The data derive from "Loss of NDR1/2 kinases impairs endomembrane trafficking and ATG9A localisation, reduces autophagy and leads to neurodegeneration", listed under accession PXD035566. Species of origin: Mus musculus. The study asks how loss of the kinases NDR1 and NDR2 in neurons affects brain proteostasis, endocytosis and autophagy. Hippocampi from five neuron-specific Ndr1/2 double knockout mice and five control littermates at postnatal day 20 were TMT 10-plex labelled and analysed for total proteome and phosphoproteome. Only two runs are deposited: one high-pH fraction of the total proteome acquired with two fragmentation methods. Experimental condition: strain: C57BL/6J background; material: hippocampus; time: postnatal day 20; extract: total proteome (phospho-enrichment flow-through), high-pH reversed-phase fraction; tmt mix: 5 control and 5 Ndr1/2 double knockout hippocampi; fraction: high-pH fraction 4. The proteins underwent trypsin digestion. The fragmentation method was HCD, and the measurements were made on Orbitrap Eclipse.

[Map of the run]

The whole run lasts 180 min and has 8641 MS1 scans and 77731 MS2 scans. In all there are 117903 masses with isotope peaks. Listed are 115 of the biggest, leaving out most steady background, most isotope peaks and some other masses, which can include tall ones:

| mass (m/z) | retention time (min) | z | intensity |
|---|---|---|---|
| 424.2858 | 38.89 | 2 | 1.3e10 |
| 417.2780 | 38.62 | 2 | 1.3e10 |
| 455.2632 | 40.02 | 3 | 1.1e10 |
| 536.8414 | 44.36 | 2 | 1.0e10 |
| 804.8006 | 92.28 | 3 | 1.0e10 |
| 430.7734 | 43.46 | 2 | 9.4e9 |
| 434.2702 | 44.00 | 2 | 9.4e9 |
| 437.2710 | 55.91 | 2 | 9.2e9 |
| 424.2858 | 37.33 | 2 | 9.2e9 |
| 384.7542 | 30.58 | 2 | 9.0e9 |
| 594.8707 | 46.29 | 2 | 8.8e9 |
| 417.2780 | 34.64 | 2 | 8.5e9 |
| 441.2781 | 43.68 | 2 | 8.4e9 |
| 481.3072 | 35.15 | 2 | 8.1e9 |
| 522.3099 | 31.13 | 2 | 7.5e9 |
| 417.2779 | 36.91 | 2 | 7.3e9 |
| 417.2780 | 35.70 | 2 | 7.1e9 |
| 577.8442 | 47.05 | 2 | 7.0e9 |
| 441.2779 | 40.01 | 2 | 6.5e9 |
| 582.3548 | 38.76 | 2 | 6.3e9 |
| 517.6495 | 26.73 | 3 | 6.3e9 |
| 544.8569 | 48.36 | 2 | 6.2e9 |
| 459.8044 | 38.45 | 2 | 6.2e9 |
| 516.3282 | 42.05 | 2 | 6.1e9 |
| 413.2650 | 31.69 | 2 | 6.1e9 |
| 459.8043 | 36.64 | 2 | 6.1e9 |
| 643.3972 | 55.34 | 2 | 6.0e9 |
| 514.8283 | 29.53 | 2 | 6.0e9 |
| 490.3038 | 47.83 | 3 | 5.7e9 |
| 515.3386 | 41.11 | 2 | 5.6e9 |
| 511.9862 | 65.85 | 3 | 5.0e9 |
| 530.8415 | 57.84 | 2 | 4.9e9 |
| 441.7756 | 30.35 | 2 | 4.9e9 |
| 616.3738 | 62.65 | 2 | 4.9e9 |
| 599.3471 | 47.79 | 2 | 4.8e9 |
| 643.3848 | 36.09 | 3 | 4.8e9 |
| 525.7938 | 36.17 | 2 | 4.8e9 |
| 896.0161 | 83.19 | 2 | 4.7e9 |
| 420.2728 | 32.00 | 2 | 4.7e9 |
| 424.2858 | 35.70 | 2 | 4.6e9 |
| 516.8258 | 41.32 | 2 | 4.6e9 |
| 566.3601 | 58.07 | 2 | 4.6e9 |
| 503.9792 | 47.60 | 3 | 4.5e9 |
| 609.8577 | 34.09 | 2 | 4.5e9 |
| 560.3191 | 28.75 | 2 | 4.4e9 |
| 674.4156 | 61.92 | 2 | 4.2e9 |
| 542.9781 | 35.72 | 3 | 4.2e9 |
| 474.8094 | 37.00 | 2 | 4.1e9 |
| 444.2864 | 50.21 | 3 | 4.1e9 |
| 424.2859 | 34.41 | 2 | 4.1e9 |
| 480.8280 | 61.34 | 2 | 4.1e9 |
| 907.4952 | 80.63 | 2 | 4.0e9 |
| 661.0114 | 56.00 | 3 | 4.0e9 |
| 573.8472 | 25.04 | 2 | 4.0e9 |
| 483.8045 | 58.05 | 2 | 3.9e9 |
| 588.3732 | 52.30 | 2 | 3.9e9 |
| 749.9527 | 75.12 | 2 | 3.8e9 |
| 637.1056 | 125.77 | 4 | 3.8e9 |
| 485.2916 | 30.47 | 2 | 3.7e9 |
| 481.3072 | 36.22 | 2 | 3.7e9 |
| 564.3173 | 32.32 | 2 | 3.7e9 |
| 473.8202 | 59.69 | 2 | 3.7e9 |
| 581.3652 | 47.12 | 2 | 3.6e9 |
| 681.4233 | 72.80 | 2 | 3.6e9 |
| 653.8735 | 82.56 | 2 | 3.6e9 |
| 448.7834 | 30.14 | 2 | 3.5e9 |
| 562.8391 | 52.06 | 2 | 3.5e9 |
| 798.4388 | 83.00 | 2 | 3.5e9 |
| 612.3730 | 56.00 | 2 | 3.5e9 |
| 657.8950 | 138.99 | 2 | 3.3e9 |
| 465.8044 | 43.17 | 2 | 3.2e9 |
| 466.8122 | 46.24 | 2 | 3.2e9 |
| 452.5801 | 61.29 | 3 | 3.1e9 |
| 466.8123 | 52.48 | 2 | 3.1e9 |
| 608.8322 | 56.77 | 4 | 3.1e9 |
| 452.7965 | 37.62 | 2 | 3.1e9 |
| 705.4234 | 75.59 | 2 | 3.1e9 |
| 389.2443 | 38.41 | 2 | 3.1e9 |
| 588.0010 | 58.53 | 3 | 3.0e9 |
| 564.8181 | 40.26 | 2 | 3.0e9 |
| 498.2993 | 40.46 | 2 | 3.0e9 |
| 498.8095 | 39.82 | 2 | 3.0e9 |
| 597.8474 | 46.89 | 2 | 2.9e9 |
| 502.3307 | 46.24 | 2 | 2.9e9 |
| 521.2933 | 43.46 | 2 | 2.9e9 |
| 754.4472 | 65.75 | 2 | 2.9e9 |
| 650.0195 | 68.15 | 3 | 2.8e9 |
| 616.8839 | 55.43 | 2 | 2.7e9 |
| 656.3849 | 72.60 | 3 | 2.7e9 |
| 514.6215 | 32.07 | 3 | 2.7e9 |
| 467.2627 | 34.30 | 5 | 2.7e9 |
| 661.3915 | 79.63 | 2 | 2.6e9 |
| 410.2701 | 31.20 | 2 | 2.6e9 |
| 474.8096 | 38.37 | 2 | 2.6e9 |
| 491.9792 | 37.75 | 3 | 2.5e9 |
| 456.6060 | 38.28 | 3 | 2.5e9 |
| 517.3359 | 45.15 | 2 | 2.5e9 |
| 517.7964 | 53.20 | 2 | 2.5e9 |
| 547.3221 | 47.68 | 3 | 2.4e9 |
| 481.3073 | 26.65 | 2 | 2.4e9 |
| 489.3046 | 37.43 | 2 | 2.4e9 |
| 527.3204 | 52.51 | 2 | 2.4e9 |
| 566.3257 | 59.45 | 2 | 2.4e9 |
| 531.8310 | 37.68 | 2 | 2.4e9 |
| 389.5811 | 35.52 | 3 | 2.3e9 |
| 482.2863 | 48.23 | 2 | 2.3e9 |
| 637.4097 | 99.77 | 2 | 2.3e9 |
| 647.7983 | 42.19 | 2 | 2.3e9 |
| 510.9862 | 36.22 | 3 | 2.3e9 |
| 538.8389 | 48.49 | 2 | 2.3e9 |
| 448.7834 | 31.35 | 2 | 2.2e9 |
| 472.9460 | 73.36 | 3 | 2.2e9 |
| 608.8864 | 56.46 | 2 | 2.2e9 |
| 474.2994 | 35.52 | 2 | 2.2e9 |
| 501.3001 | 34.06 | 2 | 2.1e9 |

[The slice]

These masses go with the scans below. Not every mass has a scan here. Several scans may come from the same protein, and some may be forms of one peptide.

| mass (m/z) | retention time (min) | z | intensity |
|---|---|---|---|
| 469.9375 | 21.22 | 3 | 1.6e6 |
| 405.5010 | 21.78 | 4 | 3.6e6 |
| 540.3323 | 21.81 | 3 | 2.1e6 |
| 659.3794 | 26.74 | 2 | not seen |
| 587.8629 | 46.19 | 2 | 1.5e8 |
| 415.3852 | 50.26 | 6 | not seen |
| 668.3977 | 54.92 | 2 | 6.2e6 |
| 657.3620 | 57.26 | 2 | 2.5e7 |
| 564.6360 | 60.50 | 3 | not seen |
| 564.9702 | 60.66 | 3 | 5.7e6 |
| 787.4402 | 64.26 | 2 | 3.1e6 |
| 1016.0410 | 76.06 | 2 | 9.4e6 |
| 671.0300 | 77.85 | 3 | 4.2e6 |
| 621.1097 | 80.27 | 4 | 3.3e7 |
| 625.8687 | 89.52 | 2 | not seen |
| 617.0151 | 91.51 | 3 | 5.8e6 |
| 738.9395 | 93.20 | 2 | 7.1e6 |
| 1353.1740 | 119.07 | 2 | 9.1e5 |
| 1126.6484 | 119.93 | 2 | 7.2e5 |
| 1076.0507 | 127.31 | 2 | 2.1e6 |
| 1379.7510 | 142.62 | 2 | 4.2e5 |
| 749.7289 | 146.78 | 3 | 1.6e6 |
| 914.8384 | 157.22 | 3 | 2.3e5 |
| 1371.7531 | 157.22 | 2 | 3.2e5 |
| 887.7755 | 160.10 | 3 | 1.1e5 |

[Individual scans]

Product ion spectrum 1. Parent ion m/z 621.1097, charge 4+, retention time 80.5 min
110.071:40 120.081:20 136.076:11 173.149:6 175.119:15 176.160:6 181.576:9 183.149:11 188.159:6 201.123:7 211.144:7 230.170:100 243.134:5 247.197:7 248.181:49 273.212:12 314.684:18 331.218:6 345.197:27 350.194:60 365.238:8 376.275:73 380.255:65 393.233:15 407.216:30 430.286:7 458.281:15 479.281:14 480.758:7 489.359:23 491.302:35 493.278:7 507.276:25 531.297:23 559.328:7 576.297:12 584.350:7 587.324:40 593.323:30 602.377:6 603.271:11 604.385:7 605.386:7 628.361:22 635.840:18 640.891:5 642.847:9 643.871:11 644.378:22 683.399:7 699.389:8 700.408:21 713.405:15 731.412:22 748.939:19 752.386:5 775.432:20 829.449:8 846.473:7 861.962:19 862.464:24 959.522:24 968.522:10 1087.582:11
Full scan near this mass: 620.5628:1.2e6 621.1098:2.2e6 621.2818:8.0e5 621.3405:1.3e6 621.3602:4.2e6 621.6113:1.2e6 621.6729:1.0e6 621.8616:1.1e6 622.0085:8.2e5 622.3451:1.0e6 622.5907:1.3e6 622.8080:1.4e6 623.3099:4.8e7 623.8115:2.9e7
Interpreted peaks: 376.275 (y1), 489.359 (y2), 380.255 (y4^2+), 643.871 (y9^2+), 748.939 (y11^2+), 345.197 (b1), 458.281 (b2), 587.324 (b3), 700.408 (b4), 829.449 (b5), 493.278 (b6^2+), 683.399 (b10^2+), 861.962 (b13^2+), 968.522 (b6-NH3), 430.286 (a2), 559.328 (a3), 230.170 (tag ion), 862.464 (b13^2+ isotope)
Candidates:
1. [TMT6plex]-DLEIERPILGQNDNRLK[TMT6plex] [99%]
Probable second peptide in the scan: [TMT6plex]-TAELSLDQFHDK[TMT6plex] (3+, m/z 621.34): 491.302 (y2), 531.297 (b3), 628.361 (y3), 644.378 (b4), 731.412 (b5), 775.432 (y4), 959.522 (b7), 1087.582 (b8)

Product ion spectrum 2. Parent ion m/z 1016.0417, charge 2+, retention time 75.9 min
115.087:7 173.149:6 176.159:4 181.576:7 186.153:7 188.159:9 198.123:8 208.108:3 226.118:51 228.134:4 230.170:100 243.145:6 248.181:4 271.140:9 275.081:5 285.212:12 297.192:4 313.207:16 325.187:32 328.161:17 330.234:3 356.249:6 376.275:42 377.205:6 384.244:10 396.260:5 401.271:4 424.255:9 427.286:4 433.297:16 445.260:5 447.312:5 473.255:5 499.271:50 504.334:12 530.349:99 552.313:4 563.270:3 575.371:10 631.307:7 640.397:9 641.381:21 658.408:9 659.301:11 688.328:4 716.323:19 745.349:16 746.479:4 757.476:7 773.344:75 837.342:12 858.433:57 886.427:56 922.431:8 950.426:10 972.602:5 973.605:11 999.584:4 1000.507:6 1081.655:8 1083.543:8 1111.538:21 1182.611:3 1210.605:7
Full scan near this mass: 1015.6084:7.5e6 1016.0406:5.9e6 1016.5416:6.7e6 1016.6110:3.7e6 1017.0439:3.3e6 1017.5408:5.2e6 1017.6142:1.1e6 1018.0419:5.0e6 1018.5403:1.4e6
Interpreted peaks: 376.275 (y1), 433.297 (y2), 530.349 (y3), 658.408 (y4), 757.476 (y5), 1081.655 (y8), 377.205 (b1), 563.270 (b3), 837.342 (b6), 950.426 (b7), 640.397 (y4-H2O), 641.381 (y4-NH3), 384.244 (b2-CH4SO), 499.271 (b3-CH4SO), 659.301 (b4-CH4SO), 716.323 (b5-CH4SO), 773.344 (b6-CH4SO), 886.427 (b7-CH4SO), 1111.538 (b9-CH4SO), 1210.605 (b10-CH4SO), 922.431 (a7), 228.134 (internal GGL), 275.081 (internal C[Carbamidomethyl]GG), 325.187 (internal PQV), 424.255 (internal PQVV), 552.313 (internal PQVVQ), 230.170 (tag ion)
Candidates:
1. [TMT6plex]-M[Oxidation]ADC[Carbamidomethyl]GGLPQVVQPGK[TMT6plex] [99%]

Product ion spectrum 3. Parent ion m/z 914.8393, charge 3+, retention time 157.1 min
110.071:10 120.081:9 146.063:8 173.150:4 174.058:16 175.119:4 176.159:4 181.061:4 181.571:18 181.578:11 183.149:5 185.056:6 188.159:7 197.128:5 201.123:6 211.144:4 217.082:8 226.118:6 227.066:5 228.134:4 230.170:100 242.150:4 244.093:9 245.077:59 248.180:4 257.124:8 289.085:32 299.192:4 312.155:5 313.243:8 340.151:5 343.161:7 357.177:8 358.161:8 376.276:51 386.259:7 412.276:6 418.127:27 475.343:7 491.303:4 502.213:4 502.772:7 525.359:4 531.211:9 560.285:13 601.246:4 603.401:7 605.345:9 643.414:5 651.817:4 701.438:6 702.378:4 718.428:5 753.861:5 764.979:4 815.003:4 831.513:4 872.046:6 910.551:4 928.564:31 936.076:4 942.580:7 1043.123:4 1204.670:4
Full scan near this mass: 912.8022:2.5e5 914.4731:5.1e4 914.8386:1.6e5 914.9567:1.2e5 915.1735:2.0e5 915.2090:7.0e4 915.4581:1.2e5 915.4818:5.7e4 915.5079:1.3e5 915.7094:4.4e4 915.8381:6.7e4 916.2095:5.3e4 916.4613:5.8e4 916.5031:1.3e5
Interpreted peaks: 376.276 (y1), 491.303 (y2), 605.345 (y3), 718.428 (y4), 831.513 (y5), 928.564 (y6), 643.414 (y7^2+), 815.003 (y10^2+), 174.058 (b1), 289.085 (b2), 418.127 (b3), 531.211 (b4), 910.551 (y6-H2O), 146.063 (a1), 340.151 (internal DEL-H2O), 343.161 (internal QDV), 357.177 (internal LQD), 358.161 (internal DEL), 701.438 (internal TEIK[TMT6plex]), 230.170 (tag ion)
Candidates:
1. [Acetyl]-MDELQDVQLTEIK[TMT6plex]PLLNDK[TMT6plex] [99%]

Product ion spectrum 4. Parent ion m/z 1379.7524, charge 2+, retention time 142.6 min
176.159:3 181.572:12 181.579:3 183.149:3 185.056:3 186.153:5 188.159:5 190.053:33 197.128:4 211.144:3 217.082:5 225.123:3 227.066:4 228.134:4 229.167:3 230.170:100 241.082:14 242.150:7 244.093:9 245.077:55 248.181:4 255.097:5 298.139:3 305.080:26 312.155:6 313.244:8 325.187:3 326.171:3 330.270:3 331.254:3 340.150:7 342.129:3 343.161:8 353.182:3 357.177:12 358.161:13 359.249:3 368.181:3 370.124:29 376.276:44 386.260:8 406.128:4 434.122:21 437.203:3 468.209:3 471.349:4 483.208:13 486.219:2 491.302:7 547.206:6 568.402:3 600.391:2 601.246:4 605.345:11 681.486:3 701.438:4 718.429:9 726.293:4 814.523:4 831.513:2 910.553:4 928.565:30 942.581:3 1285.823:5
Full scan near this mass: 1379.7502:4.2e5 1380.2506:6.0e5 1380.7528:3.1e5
Against scan 3, this peptide measures about 15.99 Da heavier. Recurring here: scan 3's y1, y2, y3, y4, y5 and y6. Shifted by that mass: scan 3's b1 to 190.053, b2 to 305.080, b3 to 434.122, b4 to 547.206.
Interpreted peaks: 376.276 (y1), 491.302 (y2), 605.345 (y3), 718.429 (y4), 831.513 (y5), 928.565 (y6), 1285.823 (y7), 190.053 (b1), 305.080 (b2), 434.122 (b3), 547.206 (b4), 359.249 (y1-NH3), 910.553 (y6-H2O), 241.082 (b2-CH4SO), 370.124 (b3-CH4SO), 483.208 (b4-CH4SO), 726.293 (b6-CH4SO), 406.128 (a3), 340.150 (internal DEL-H2O), 343.161 (internal QDV), 357.177 (internal LQD), 358.161 (internal DEL), 486.219 (internal DELQ), 568.402 (internal IK[TMT6plex]P), 600.391 (internal EIK[TMT6plex]), 681.486 (internal IK[TMT6plex]PL), 701.438 (internal TEIK[TMT6plex]), 230.170 (tag ion)
Candidates:
1. [Acetyl]-M[Oxidation]DELQDVQLTEIK[TMT6plex]PLLNDK[TMT6plex] [99%]

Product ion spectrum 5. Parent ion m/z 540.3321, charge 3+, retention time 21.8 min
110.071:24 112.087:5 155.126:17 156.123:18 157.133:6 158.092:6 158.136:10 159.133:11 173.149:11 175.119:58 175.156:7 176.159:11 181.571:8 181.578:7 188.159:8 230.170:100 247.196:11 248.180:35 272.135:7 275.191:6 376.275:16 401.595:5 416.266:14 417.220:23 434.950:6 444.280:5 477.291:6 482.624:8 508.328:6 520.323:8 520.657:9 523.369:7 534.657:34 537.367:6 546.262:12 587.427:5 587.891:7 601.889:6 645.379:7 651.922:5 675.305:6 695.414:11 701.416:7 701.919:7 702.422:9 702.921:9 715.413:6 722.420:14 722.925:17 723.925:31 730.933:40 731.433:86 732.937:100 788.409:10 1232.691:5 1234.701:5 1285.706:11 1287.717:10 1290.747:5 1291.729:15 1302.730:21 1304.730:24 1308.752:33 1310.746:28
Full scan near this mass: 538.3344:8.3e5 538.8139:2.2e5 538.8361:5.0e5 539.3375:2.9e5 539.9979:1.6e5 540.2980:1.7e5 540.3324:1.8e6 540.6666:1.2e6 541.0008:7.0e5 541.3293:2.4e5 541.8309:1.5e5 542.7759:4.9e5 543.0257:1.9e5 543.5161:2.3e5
Interpreted peaks: 175.119 (y1), 417.220 (y3), 546.262 (y4), 675.305 (y5), 587.427 (b1), 537.367 (b3^2+), 601.889 (b4^2+), 158.092 (y1-NH3), 272.135 (y2-NH3), 534.657 (parent-NH3^3+), 112.087 (imm R-NH3), 230.170 (tag ion)
Candidates:
1. [TMT6plex]-K[TMT6plex]K[TMT6plex]EEQNR [99%]

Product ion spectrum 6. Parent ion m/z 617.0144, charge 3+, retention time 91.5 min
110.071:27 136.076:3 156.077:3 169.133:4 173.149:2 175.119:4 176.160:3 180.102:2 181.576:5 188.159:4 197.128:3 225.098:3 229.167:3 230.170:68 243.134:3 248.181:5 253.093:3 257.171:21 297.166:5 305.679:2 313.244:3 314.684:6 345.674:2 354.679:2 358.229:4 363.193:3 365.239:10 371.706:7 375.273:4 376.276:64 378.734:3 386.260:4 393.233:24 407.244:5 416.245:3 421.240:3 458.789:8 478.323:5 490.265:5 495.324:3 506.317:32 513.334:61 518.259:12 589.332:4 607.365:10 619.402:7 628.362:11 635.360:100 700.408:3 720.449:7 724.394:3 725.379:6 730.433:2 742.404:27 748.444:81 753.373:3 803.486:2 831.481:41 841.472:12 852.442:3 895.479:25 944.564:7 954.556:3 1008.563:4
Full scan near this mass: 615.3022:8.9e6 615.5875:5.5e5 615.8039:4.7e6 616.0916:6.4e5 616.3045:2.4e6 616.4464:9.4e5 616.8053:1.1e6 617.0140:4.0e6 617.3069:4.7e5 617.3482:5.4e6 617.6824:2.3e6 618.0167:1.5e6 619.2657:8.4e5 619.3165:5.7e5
Interpreted peaks: 376.276 (y1), 513.334 (y2), 257.171 (y2^2+), 628.362 (y3), 314.684 (y3^2+), 742.404 (y4), 371.706 (y4^2+), 841.472 (y5), 421.240 (y5^2+), 954.556 (y6), 393.233 (b1), 506.317 (b2), 635.360 (b3), 748.444 (b4), 895.479 (b5), 1008.563 (b6), 495.324 (y2-H2O), 305.679 (y3-H2O^2+), 724.394 (y4-H2O), 725.379 (y4-NH3), 363.193 (y4-NH3^2+), 730.433 (b4-H2O), 831.481 (b5-CH4SO), 944.564 (b6-CH4SO), 365.239 (a1), 478.323 (a2), 607.365 (a3), 720.449 (a4), 225.098 (internal DH-CO), 243.134 (internal LE), 253.093 (internal DH), 110.071 (imm H), 136.076 (imm Y), 230.170 (tag ion)
Candidates:
1. [TMT6plex]-YLELM[Oxidation]IVNDHK[TMT6plex] [99%]

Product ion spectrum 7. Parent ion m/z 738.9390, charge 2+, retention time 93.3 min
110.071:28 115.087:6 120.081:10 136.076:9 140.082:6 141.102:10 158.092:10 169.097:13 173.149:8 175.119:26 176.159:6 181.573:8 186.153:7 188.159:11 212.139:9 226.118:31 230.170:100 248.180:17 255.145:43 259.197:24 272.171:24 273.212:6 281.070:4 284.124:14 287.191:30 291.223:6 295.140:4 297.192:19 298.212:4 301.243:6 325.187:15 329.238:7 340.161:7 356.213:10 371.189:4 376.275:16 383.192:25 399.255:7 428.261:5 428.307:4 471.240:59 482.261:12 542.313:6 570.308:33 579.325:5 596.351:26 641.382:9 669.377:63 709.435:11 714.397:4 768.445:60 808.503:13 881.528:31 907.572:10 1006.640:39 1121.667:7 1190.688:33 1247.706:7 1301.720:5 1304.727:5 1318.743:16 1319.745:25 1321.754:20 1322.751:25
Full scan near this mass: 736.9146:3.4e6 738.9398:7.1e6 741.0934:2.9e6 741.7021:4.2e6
Interpreted peaks: no assignments
Candidates: none found

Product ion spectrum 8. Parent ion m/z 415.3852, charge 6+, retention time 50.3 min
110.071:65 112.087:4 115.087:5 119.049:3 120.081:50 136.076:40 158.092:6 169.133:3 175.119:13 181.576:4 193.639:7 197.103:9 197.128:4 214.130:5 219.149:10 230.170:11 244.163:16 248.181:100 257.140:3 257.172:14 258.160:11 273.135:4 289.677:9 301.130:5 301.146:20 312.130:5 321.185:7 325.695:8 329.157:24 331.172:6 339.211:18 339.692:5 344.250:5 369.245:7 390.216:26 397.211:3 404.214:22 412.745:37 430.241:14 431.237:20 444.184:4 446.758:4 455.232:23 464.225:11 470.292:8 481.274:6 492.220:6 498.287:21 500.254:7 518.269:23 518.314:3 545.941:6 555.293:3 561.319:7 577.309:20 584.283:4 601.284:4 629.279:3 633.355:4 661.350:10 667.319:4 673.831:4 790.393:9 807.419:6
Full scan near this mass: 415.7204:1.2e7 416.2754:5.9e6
Interpreted peaks: no assignments
Candidates: unknown

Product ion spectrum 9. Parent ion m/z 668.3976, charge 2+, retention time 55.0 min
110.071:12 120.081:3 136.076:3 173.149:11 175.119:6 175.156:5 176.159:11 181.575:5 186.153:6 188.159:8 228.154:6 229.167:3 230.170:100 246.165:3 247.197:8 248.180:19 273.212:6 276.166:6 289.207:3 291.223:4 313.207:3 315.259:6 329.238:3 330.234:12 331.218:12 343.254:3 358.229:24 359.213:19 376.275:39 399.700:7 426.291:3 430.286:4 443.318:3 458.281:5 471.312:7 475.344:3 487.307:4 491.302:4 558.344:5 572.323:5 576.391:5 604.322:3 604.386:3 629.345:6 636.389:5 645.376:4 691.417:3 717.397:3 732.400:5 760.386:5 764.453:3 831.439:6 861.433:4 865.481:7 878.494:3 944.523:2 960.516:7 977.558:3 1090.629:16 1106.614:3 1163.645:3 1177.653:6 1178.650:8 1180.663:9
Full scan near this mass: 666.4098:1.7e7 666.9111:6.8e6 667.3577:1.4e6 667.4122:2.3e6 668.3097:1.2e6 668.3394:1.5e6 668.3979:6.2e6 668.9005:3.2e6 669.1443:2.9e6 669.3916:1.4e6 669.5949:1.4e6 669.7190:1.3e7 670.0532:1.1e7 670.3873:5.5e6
Interpreted peaks: 376.275 (y1), 491.302 (y2), 604.386 (y3), 691.417 (y4), 865.481 (y6), 358.229 (b1), 471.312 (b2), 558.344 (b3), 645.376 (b4), 960.516 (b7), 330.234 (a1), 443.318 (a2), 230.170 (tag ion)
Candidates:
1. [TMT6plex]-QISSSLDK[TMT6plex] [99%]

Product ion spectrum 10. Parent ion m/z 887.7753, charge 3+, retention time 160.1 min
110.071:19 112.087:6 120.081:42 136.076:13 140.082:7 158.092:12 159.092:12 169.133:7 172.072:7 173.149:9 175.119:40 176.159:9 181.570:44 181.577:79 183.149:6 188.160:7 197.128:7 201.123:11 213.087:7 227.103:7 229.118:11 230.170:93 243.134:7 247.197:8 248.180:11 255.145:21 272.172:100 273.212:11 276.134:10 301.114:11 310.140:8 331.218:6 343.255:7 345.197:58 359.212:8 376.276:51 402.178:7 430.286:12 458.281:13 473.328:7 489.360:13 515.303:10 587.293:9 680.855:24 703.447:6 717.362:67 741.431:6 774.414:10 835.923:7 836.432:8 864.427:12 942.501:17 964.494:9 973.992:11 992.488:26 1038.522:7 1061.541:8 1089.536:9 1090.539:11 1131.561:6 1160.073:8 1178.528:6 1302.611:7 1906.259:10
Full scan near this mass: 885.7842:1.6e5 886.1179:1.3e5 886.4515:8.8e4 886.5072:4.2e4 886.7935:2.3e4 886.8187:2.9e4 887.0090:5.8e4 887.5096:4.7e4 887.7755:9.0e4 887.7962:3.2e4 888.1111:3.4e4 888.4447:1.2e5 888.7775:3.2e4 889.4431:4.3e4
Interpreted peaks: 175.119 (y1), 272.172 (y2), 587.293 (y4), 942.501 (y7), 680.855 (y10^2+), 345.197 (b1), 458.281 (b2), 515.303 (b3), 717.362 (b5), 864.427 (b6), 992.488 (b7), 1089.536 (b8), 158.092 (y1-NH3), 255.145 (y2-NH3), 964.494 (b15-H2O^2+), 430.286 (a2), 836.432 (a6), 1061.541 (a8), 201.123 (internal DL-CO), 213.087 (internal PD), 227.103 (internal EP), 229.118 (internal DL), 243.134 (internal LE), 276.134 (internal FQ), 310.140 (internal PPD), 112.087 (imm R-NH3), 120.081 (imm F), 159.092 (imm W), 230.170 (tag ion), 1090.539 (b8 isotope)
Candidates:
1. [TMT6plex]-DLGSDFQPPDFRDLLEWEPR [99%]

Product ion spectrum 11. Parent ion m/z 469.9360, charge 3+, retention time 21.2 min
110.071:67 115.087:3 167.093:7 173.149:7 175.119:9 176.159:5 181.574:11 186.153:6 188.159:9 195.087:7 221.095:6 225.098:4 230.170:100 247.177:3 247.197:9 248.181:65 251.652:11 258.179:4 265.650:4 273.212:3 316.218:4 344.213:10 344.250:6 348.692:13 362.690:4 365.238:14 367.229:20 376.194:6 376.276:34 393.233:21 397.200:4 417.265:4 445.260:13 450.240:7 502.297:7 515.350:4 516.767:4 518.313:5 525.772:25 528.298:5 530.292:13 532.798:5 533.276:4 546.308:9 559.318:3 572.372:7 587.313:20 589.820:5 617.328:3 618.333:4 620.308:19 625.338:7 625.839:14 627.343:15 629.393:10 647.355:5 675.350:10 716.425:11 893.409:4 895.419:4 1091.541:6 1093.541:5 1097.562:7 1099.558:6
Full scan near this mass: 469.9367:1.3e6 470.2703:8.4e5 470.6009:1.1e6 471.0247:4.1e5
Interpreted peaks: 376.276 (y1), 367.229 (y5^2+), 532.798 (y8^2+), 344.213 (b1), 445.260 (b2), 546.308 (b3), 675.350 (b4), 516.767 (b8^2+), 515.350 (y2-NH3), 258.179 (y2-NH3^2+), 572.372 (y3-NH3), 629.393 (y4-NH3), 716.425 (y5-NH3), 528.298 (b3-H2O), 316.218 (a1), 417.265 (a2), 518.313 (a3), 647.355 (a4), 230.170 (tag ion)
Candidates:
1. [TMT6plex]-NTTESGGRK[TMT6plex] [99%]

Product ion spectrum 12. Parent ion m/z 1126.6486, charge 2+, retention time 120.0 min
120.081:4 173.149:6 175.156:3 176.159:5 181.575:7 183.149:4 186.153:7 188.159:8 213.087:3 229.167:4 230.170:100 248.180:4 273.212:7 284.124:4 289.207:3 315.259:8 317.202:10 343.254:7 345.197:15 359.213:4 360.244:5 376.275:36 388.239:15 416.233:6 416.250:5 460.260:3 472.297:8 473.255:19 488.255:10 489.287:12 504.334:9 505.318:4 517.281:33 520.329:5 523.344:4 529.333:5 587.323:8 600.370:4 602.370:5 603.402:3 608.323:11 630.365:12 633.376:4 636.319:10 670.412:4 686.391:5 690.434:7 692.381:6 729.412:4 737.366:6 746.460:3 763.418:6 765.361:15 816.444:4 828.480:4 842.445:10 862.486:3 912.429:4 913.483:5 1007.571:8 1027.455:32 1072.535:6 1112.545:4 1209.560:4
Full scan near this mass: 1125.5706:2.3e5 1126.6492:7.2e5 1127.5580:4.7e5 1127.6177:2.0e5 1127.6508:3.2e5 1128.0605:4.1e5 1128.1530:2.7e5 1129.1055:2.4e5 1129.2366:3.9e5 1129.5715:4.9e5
Interpreted peaks: 376.275 (y1), 505.318 (y2), 633.376 (y3), 746.460 (y4), 670.412 (y10^2+), 317.202 (b1), 388.239 (b2), 517.281 (b3), 630.365 (b4), 842.445 (b6), 913.483 (b7), 289.207 (a1), 360.244 (a2), 489.287 (a3), 602.370 (a4), 284.124 (internal PDA), 230.170 (tag ion)
Candidates:
1. [TMT6plex]-SAELPDAVGPIVQLQEK[TMT6plex] [99%]

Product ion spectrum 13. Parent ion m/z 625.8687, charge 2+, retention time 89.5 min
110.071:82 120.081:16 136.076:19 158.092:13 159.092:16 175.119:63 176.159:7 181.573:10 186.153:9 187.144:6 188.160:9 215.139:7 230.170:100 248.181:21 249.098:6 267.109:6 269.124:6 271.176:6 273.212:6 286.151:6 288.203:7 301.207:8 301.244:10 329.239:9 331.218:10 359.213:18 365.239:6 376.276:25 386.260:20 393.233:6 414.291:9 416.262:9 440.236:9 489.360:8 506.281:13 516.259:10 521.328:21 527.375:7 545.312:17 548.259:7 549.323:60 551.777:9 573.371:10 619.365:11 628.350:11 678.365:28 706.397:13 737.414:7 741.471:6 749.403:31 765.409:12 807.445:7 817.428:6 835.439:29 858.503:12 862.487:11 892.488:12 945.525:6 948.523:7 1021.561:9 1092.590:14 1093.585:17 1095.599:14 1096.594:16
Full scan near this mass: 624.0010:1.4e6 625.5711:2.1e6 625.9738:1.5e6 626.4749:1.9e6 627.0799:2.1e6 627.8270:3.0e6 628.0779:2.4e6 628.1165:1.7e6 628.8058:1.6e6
Interpreted peaks: 175.119 (y1), 288.203 (y2), 573.371 (y5), 858.503 (y8), 393.233 (b1), 549.323 (b3), 678.365 (b4), 749.403 (b5), 862.487 (b6), 158.092 (y1-NH3), 271.176 (y2-NH3), 945.525 (b7-H2O), 365.239 (a1), 521.328 (a3), 136.076 (imm Y), 230.170 (tag ion)
Candidates:
1. [TMT6plex]-YGVEALTLR [99%]
Probable second peptide in the scan: [TMT6plex]-EFLSELQR (2+, m/z 625.85): 416.262 (y3), 506.281 (b2), 619.365 (b3), 706.397 (b4), 835.439 (b5), 892.488 (y7), 948.523 (b6)

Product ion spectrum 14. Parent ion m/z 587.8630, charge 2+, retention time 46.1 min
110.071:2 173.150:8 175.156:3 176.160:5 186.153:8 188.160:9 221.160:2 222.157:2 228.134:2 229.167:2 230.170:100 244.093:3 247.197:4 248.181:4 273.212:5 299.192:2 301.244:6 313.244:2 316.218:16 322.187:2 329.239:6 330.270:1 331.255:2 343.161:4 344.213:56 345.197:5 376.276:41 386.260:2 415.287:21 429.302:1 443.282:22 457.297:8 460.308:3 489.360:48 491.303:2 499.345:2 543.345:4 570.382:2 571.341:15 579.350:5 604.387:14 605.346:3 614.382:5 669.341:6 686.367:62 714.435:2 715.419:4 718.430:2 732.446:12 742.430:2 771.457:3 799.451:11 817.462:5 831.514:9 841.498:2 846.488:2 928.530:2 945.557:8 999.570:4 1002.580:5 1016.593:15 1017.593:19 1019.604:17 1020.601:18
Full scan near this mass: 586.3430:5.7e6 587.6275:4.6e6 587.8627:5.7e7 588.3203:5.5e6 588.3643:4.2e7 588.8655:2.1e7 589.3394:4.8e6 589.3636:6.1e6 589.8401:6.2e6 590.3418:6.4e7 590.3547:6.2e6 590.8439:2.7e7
Interpreted peaks: no assignments
Candidates: not identified

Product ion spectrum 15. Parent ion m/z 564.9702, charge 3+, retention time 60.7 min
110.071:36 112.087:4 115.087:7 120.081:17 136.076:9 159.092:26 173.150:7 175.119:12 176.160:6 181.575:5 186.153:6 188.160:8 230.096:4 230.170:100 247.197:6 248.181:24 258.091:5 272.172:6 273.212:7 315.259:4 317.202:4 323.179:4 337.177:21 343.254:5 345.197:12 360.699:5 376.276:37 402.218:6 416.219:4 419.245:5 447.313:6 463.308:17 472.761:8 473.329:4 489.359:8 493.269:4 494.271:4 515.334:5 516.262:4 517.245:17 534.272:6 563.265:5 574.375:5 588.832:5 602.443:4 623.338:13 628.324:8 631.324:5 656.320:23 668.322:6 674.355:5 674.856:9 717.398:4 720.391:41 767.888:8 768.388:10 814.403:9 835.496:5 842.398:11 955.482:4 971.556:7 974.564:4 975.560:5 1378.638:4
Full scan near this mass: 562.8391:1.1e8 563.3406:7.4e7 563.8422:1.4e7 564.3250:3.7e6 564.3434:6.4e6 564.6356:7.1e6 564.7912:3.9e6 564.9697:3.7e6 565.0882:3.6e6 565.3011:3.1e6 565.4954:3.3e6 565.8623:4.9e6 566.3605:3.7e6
Interpreted peaks: 376.276 (y1), 463.308 (y2), 623.338 (y3), 720.391 (y4), 360.699 (y4^2+), 674.355 (y9^2+), 345.197 (b1), 402.218 (b2), 517.245 (b3), 337.177 (b4^2+), 656.320 (b4-NH3), 842.398 (b5-NH3), 955.482 (b6-NH3), 317.202 (a1), 112.087 (imm R-NH3), 159.092 (imm W), 230.170 (tag ion), 674.856 (y9^2+ isotope)
Candidates:
1. [TMT6plex]-DGDRWIPC[Carbamidomethyl]SK[TMT6plex] selected as M+1 [99%]

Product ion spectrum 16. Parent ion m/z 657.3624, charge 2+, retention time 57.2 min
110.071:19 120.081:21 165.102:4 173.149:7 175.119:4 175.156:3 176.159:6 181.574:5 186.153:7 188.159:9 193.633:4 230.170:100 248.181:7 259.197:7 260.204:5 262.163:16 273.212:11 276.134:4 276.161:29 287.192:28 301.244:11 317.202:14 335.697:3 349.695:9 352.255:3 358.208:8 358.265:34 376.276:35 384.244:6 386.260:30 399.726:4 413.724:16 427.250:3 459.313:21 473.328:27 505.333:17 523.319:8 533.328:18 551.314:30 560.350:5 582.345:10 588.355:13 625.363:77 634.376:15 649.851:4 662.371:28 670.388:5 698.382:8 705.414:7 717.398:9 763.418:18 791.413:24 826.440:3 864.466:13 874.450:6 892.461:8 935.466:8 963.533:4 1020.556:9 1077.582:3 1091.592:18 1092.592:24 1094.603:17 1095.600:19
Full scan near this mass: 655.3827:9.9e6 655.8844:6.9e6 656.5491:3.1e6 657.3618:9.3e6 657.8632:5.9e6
Interpreted peaks: 376.276 (y1), 287.192 (b1), 386.260 (b2), 533.328 (b3), 662.371 (b4), 791.413 (b5), 459.313 (y2-CH4SO), 588.355 (y3-CH4SO), 717.398 (y4-CH4SO), 864.466 (y5-CH4SO), 963.533 (y6-CH4SO), 874.450 (b6-CH4SO), 259.197 (a1), 358.265 (a2), 505.333 (a3), 634.376 (a4), 763.418 (a5), 625.363 (parent-CH4SO^2+), 120.081 (imm F), 230.170 (tag ion)
Candidates:
1. [TMT6plex]-GVFEEM[Oxidation]K[TMT6plex] [99%]

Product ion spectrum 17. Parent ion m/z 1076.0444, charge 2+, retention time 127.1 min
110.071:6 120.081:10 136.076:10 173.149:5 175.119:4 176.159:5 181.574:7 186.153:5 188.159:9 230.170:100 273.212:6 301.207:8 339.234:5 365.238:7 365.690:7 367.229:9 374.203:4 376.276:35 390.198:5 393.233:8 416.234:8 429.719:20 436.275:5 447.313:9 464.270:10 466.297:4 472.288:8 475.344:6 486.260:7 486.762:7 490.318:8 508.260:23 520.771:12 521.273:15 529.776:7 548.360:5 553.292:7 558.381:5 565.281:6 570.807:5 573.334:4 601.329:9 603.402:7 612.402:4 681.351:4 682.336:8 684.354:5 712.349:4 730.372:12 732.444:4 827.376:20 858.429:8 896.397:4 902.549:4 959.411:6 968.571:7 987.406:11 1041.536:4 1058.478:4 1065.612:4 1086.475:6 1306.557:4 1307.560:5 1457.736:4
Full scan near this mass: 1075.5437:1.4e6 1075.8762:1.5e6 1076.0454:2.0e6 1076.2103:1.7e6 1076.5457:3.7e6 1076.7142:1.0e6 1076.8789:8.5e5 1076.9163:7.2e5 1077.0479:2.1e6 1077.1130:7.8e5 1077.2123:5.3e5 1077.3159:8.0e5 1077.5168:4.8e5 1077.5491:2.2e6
Interpreted peaks: 376.276 (y1), 490.318 (y2), 603.402 (y3), 732.444 (y4), 902.549 (y6), 1065.612 (y7), 393.233 (b1), 508.260 (b2), 565.281 (b3), 712.349 (b4), 827.376 (b5), 987.406 (b6), 1086.475 (b7), 1306.557 (b9), 365.238 (a1), 684.354 (a4), 959.411 (a6), 1058.478 (a7), 120.081 (imm F), 136.076 (imm Y), 230.170 (tag ion), 1307.560 (b9 isotope)
Candidates:
1. [TMT6plex]-YDGFDC[Carbamidomethyl]VYGLELNK[TMT6plex] [99%]

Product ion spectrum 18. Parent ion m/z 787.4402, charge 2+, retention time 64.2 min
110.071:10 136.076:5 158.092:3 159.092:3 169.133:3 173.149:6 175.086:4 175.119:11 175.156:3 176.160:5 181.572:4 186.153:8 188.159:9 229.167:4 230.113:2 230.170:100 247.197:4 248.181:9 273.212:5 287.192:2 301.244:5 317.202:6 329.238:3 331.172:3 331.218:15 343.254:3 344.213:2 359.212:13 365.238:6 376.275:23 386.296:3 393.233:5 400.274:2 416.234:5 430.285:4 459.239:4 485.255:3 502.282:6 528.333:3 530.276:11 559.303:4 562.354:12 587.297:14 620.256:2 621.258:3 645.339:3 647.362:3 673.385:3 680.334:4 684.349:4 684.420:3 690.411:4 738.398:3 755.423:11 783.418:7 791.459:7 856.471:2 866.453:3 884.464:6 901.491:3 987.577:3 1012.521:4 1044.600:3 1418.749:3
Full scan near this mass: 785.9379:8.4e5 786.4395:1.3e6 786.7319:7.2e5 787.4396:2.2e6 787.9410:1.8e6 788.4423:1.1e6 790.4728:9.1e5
Interpreted peaks: 376.275 (y1), 562.354 (y2), 690.411 (y3), 791.459 (y4), 987.577 (y6), 1044.600 (y7), 359.212 (b1), 416.234 (b2), 530.276 (b3), 587.297 (b4), 684.349 (b5), 783.418 (b6), 884.464 (b7), 1012.521 (b8), 673.385 (y3-NH3), 866.453 (b7-H2O), 331.218 (a1), 502.282 (a3), 559.303 (a4), 755.423 (a6), 856.471 (a7), 159.092 (imm W), 230.170 (tag ion)
Candidates:
1. [TMT6plex]-EGNGPVTQWK[TMT6plex] [99%]

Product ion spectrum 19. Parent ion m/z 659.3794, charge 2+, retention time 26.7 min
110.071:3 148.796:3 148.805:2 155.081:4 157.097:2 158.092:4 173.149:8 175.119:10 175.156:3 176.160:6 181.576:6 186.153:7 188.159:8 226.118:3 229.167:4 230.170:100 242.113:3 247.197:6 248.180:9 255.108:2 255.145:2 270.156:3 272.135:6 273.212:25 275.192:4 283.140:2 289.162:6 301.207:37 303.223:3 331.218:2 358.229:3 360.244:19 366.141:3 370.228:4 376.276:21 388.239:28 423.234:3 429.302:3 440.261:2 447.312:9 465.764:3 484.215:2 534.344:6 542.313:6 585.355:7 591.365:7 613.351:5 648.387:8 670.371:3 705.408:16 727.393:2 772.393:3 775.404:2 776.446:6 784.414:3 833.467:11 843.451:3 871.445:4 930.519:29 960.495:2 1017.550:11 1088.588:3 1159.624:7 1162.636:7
Interpreted peaks: 376.276 (y1), 447.312 (y2), 534.344 (y3), 591.365 (y4), 648.387 (y5), 705.408 (y6), 776.446 (y7), 833.467 (y8), 930.519 (y9), 465.764 (y9^2+), 1017.550 (y10), 301.207 (b1), 388.239 (b2), 542.313 (b4), 613.351 (b5), 670.371 (b6), 727.393 (b7), 784.414 (b8), 871.445 (b9), 429.302 (y2-H2O), 370.228 (b2-H2O), 273.212 (a1), 360.244 (a2), 585.355 (a5), 843.451 (a9), 155.081 (internal PG), 226.118 (internal PGA), 242.113 (internal SPG), 283.140 (internal PGAG), 230.170 (tag ion)
Candidates:
1. [TMT6plex]-ASPGAGGGSAK[TMT6plex] [99%]

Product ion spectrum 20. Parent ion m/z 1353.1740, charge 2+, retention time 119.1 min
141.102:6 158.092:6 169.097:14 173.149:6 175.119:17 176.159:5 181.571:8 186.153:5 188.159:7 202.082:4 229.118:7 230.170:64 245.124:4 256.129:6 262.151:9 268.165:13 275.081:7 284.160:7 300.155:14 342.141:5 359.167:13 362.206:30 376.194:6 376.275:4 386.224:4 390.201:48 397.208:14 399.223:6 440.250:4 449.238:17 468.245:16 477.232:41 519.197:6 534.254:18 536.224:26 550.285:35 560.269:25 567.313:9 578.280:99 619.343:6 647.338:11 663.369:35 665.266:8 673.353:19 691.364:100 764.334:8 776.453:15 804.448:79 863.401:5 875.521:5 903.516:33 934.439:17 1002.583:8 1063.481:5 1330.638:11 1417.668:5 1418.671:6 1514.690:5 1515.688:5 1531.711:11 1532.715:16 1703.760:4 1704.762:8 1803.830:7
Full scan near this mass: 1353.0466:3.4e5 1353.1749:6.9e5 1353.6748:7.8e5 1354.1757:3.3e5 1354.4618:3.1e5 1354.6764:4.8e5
Interpreted peaks: 175.119 (y1), 262.151 (y2), 376.194 (y3), 536.224 (y4), 665.266 (y5), 764.334 (y6), 863.401 (y7), 934.439 (y8), 1063.481 (y9), 1330.638 (y12), 1417.668 (y13), 1531.711 (y14), 1703.760 (y16), 390.201 (b1), 477.232 (b2), 578.280 (b3), 691.364 (b4), 804.448 (b5), 903.516 (b6), 1002.583 (b7), 158.092 (y1-NH3), 245.124 (y2-NH3), 359.167 (y3-NH3), 519.197 (y4-NH3), 1514.690 (y14-NH3), 560.269 (b3-H2O), 673.353 (b4-H2O), 362.206 (a1), 449.238 (a2), 550.285 (a3), 663.369 (a4), 776.453 (a5), 875.521 (a6), 141.102 (internal PA-CO), 169.097 (internal PA), 202.082 (internal NS), 229.118 (internal VE), 256.129 (internal SPA), 268.165 (internal PAV), 275.081 (internal C[Carbamidomethyl]N), 300.155 (internal AVE), 397.208 (internal PAVE), 399.223 (internal VEAV), 468.245 (internal PAVEA), 567.313 (internal PAVEAV), 230.170 (tag ion), 1418.671 (y13 isotope), 1515.688 (y14-NH3 isotope), 1532.715 (y14 isotope)
Candidates:
1. [TMT6plex]-C[Carbamidomethyl]STLLVVGDNSPAVEAVVEC[Carbamidomethyl]NSR [99%]

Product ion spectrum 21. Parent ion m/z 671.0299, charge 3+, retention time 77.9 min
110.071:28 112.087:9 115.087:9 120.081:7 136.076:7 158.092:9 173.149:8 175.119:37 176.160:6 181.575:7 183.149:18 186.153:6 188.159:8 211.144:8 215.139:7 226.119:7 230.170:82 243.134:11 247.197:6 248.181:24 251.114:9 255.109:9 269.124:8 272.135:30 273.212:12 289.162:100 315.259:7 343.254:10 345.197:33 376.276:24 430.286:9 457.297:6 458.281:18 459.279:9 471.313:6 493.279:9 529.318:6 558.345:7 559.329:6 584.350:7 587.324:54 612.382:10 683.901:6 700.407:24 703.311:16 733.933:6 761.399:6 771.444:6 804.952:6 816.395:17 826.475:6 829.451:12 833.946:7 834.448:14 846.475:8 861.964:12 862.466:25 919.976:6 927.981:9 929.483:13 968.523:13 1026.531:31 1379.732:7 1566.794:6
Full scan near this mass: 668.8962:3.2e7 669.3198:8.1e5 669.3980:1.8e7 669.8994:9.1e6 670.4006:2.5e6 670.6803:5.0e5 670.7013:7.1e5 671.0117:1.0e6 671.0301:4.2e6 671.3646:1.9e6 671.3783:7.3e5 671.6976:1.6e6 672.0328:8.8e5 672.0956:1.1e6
Against scan 1, the neutral mass is about 470.34 Da lighter. The peaks in common include scan 1's b1, b2, b3, b4, b5, b6^2+ and b13^2+.
Interpreted peaks: 175.119 (y1), 289.162 (y2), 703.311 (y6), 816.395 (y7), 929.483 (y8), 1026.531 (y9), 833.946 (y14^2+), 345.197 (b1), 458.281 (b2), 587.324 (b3), 700.407 (b4), 829.451 (b5), 493.279 (b6^2+), 861.964 (b13^2+), 158.092 (y1-NH3), 272.135 (y2-NH3), 968.523 (b6-NH3), 430.286 (a2), 559.329 (a3), 183.149 (internal PI-CO), 211.144 (internal PI), 215.139 (internal LE-CO), 243.134 (internal LE), 112.087 (imm R-NH3), 230.170 (tag ion), 834.448 (y14^2+ isotope), 862.466 (b13^2+ isotope)
Candidates:
1. [TMT6plex]-DLEIERPILGQNDNR [99%]

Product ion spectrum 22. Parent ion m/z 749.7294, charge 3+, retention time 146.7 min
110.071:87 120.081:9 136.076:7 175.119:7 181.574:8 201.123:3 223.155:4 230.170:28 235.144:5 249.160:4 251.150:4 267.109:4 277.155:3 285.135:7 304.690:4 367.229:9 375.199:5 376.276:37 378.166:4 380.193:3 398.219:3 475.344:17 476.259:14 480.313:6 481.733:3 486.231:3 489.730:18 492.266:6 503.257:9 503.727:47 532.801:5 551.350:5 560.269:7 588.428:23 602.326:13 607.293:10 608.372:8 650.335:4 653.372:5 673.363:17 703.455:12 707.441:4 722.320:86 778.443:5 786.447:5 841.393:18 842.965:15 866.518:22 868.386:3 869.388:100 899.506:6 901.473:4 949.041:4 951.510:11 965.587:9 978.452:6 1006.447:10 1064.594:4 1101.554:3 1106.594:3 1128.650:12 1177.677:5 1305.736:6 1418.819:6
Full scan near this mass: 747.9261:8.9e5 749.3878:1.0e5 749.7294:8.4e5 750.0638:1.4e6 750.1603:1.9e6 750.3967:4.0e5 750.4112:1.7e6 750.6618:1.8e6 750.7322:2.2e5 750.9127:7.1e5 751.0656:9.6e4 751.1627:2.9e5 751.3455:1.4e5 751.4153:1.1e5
Interpreted peaks: 376.276 (y1), 475.344 (y2), 588.428 (y3), 703.455 (y4), 866.518 (y5), 965.587 (y6), 1128.650 (y7), 492.266 (b2), 607.293 (b3), 722.320 (b4), 869.388 (b5), 1006.447 (b6), 503.727 (b6^2+), 560.269 (b7^2+), 841.393 (a5), 978.452 (a6), 223.155 (internal HI-CO), 249.160 (internal IY-CO), 251.150 (internal HI), 277.155 (internal IY), 285.135 (internal FH), 378.166 (internal VYD), 398.219 (internal FHI), 110.071 (imm H), 120.081 (imm F), 136.076 (imm Y), 230.170 (tag ion)
Candidates:
1. [TMT6plex]-FDDDFHIYVYDLVK[TMT6plex] [99%]
Probable second peptide in the scan: [TMT6plex]-HLAGVEDLLQLHELVEADIAVQAER (4+, m/z 750.16): 175.119 (y1), 375.199 (y3), 480.313 (b2), 503.257 (y4), 551.350 (b3), 602.326 (y5), 608.372 (b4), 673.363 (y6), 707.441 (b5), 786.447 (y7), 901.473 (y8), 951.510 (b7), 1064.594 (b8), 1101.554 (y10), 1177.677 (b9), 1305.736 (b10), 1418.819 (b11)

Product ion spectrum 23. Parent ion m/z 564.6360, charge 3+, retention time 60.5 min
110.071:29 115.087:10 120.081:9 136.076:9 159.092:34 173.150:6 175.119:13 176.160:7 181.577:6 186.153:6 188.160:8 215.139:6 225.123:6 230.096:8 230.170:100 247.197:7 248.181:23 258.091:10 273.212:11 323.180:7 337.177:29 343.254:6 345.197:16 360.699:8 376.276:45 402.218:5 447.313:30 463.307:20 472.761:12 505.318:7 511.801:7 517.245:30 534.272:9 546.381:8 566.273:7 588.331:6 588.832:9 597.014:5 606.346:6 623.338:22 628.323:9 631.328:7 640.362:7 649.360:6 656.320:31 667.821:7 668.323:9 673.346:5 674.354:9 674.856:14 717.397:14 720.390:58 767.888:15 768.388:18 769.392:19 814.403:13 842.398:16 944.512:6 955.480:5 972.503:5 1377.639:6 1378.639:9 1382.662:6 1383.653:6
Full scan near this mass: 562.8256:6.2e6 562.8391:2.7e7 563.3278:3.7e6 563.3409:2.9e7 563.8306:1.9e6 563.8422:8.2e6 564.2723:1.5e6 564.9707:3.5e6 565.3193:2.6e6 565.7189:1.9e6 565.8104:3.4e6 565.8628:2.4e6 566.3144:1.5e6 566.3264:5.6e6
Interpreted peaks: 376.276 (y1), 463.307 (y2), 623.338 (y3), 720.390 (y4), 360.699 (y4^2+), 588.331 (y7^2+), 674.354 (y9^2+), 345.197 (b1), 402.218 (b2), 517.245 (b3), 673.346 (b4), 337.177 (b4^2+), 972.503 (b6), 656.320 (b4-NH3), 842.398 (b5-NH3), 955.480 (b6-NH3), 944.512 (a6), 159.092 (imm W), 230.170 (tag ion), 674.856 (y9^2+ isotope)
Candidates:
1. [TMT6plex]-DGDRWIPC[Carbamidomethyl]SK[TMT6plex] [99%]

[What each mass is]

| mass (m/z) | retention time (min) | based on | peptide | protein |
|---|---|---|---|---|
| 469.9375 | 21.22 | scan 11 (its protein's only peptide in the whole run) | [TMT6plex]-NTTESGGRK[TMT6plex] | Cript (rests on one peptide) |
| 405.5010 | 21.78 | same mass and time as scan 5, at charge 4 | [TMT6plex]-K[TMT6plex]K[TMT6plex]EEQNR | Qki |
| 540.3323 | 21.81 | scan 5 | [TMT6plex]-K[TMT6plex]K[TMT6plex]EEQNR | Qki |
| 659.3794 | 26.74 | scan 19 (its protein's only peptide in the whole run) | [TMT6plex]-ASPGAGGGSAK[TMT6plex] | Bhlhe22 (rests on one peptide) |
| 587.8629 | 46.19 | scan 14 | unlabelled | - |
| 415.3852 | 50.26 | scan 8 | unlabelled | - |
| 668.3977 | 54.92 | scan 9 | [TMT6plex]-QISSSLDK[TMT6plex] | Mtcl2 |
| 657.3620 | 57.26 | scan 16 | [TMT6plex]-GVFEEM[Oxidation]K[TMT6plex] | Adam23 |
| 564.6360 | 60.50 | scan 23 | [TMT6plex]-DGDRWIPC[Carbamidomethyl]SK[TMT6plex] | Adam23 |
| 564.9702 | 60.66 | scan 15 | [TMT6plex]-DGDRWIPC[Carbamidomethyl]SK[TMT6plex] selected as M+1 | Adam23 |
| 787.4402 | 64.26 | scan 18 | [TMT6plex]-EGNGPVTQWK[TMT6plex] | Spin1 |
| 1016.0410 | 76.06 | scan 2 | [TMT6plex]-M[Oxidation]ADC[Carbamidomethyl]GGLPQVVQPGK[TMT6plex] | Ndrg3 |
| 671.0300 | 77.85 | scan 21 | [TMT6plex]-DLEIERPILGQNDNR | Ndrg3 |
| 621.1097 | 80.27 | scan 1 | [TMT6plex]-DLEIERPILGQNDNRLK[TMT6plex] | Ndrg3 |
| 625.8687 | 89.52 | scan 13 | [TMT6plex]-YGVEALTLR | Gpaa1 |
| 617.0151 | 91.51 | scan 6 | [TMT6plex]-YLELM[Oxidation]IVNDHK[TMT6plex] | Adam23 |
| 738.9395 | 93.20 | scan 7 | unlabelled | - |
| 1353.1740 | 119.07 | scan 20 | [TMT6plex]-C[Carbamidomethyl]STLLVVGDNSPAVEAVVEC[Carbamidomethyl]NSR | Ndrg3 |
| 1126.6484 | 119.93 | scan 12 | [TMT6plex]-SAELPDAVGPIVQLQEK[TMT6plex] | Qki |
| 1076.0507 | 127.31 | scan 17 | [TMT6plex]-YDGFDC[Carbamidomethyl]VYGLELNK[TMT6plex] | Spin1 |
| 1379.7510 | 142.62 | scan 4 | [Acetyl]-M[Oxidation]DELQDVQLTEIK[TMT6plex]PLLNDK[TMT6plex] | Ndrg3 |
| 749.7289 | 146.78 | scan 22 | [TMT6plex]-FDDDFHIYVYDLVK[TMT6plex] | Spin1 (or a close relative) |
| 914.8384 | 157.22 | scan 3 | [Acetyl]-MDELQDVQLTEIK[TMT6plex]PLLNDK[TMT6plex] | Ndrg3 |
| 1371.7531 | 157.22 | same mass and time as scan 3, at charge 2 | [Acetyl]-MDELQDVQLTEIK[TMT6plex]PLLNDK[TMT6plex] | Ndrg3 |
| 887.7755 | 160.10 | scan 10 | [TMT6plex]-DLGSDFQPPDFRDLLEWEPR | Mtcl2 |

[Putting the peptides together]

- Scans 1, 2, 3, 4, 20 and 21: 5 peptides of Protein NDRG3 (Ndrg3, Q9QYF9). These scans cover residues 1-19, 234-250, 254-276 and 287-301 of its 375 residues.
- Scans 5 and 12: 2 peptides of KH domain-containing RNA-binding protein QKI (Qki, Q9QYS9). These scans cover residues 69-85 and 133-139 of its 341 residues.
- Scans 6, 15, 16 and 23: 3 peptides of Disintegrin and metalloproteinase domain-containing protein 23 (Adam23, Q9R1V7). These scans cover residues 290-307 and 640-649 of its 829 residues.
- Scans 9 and 10: 2 peptides of Microtubule cross-linking factor 2 (Mtcl2, E1U8D0). These scans cover residues 762-781 and 1413-1420 of its 1654 residues.
- Scans 17, 18 and 22: 3 peptides of Spindlin-1 (Spin1, Q61142). These scans cover residues 64-73, 91-104 and 247-260 of its 262 residues. 1 of the peptides could also come from a close relative.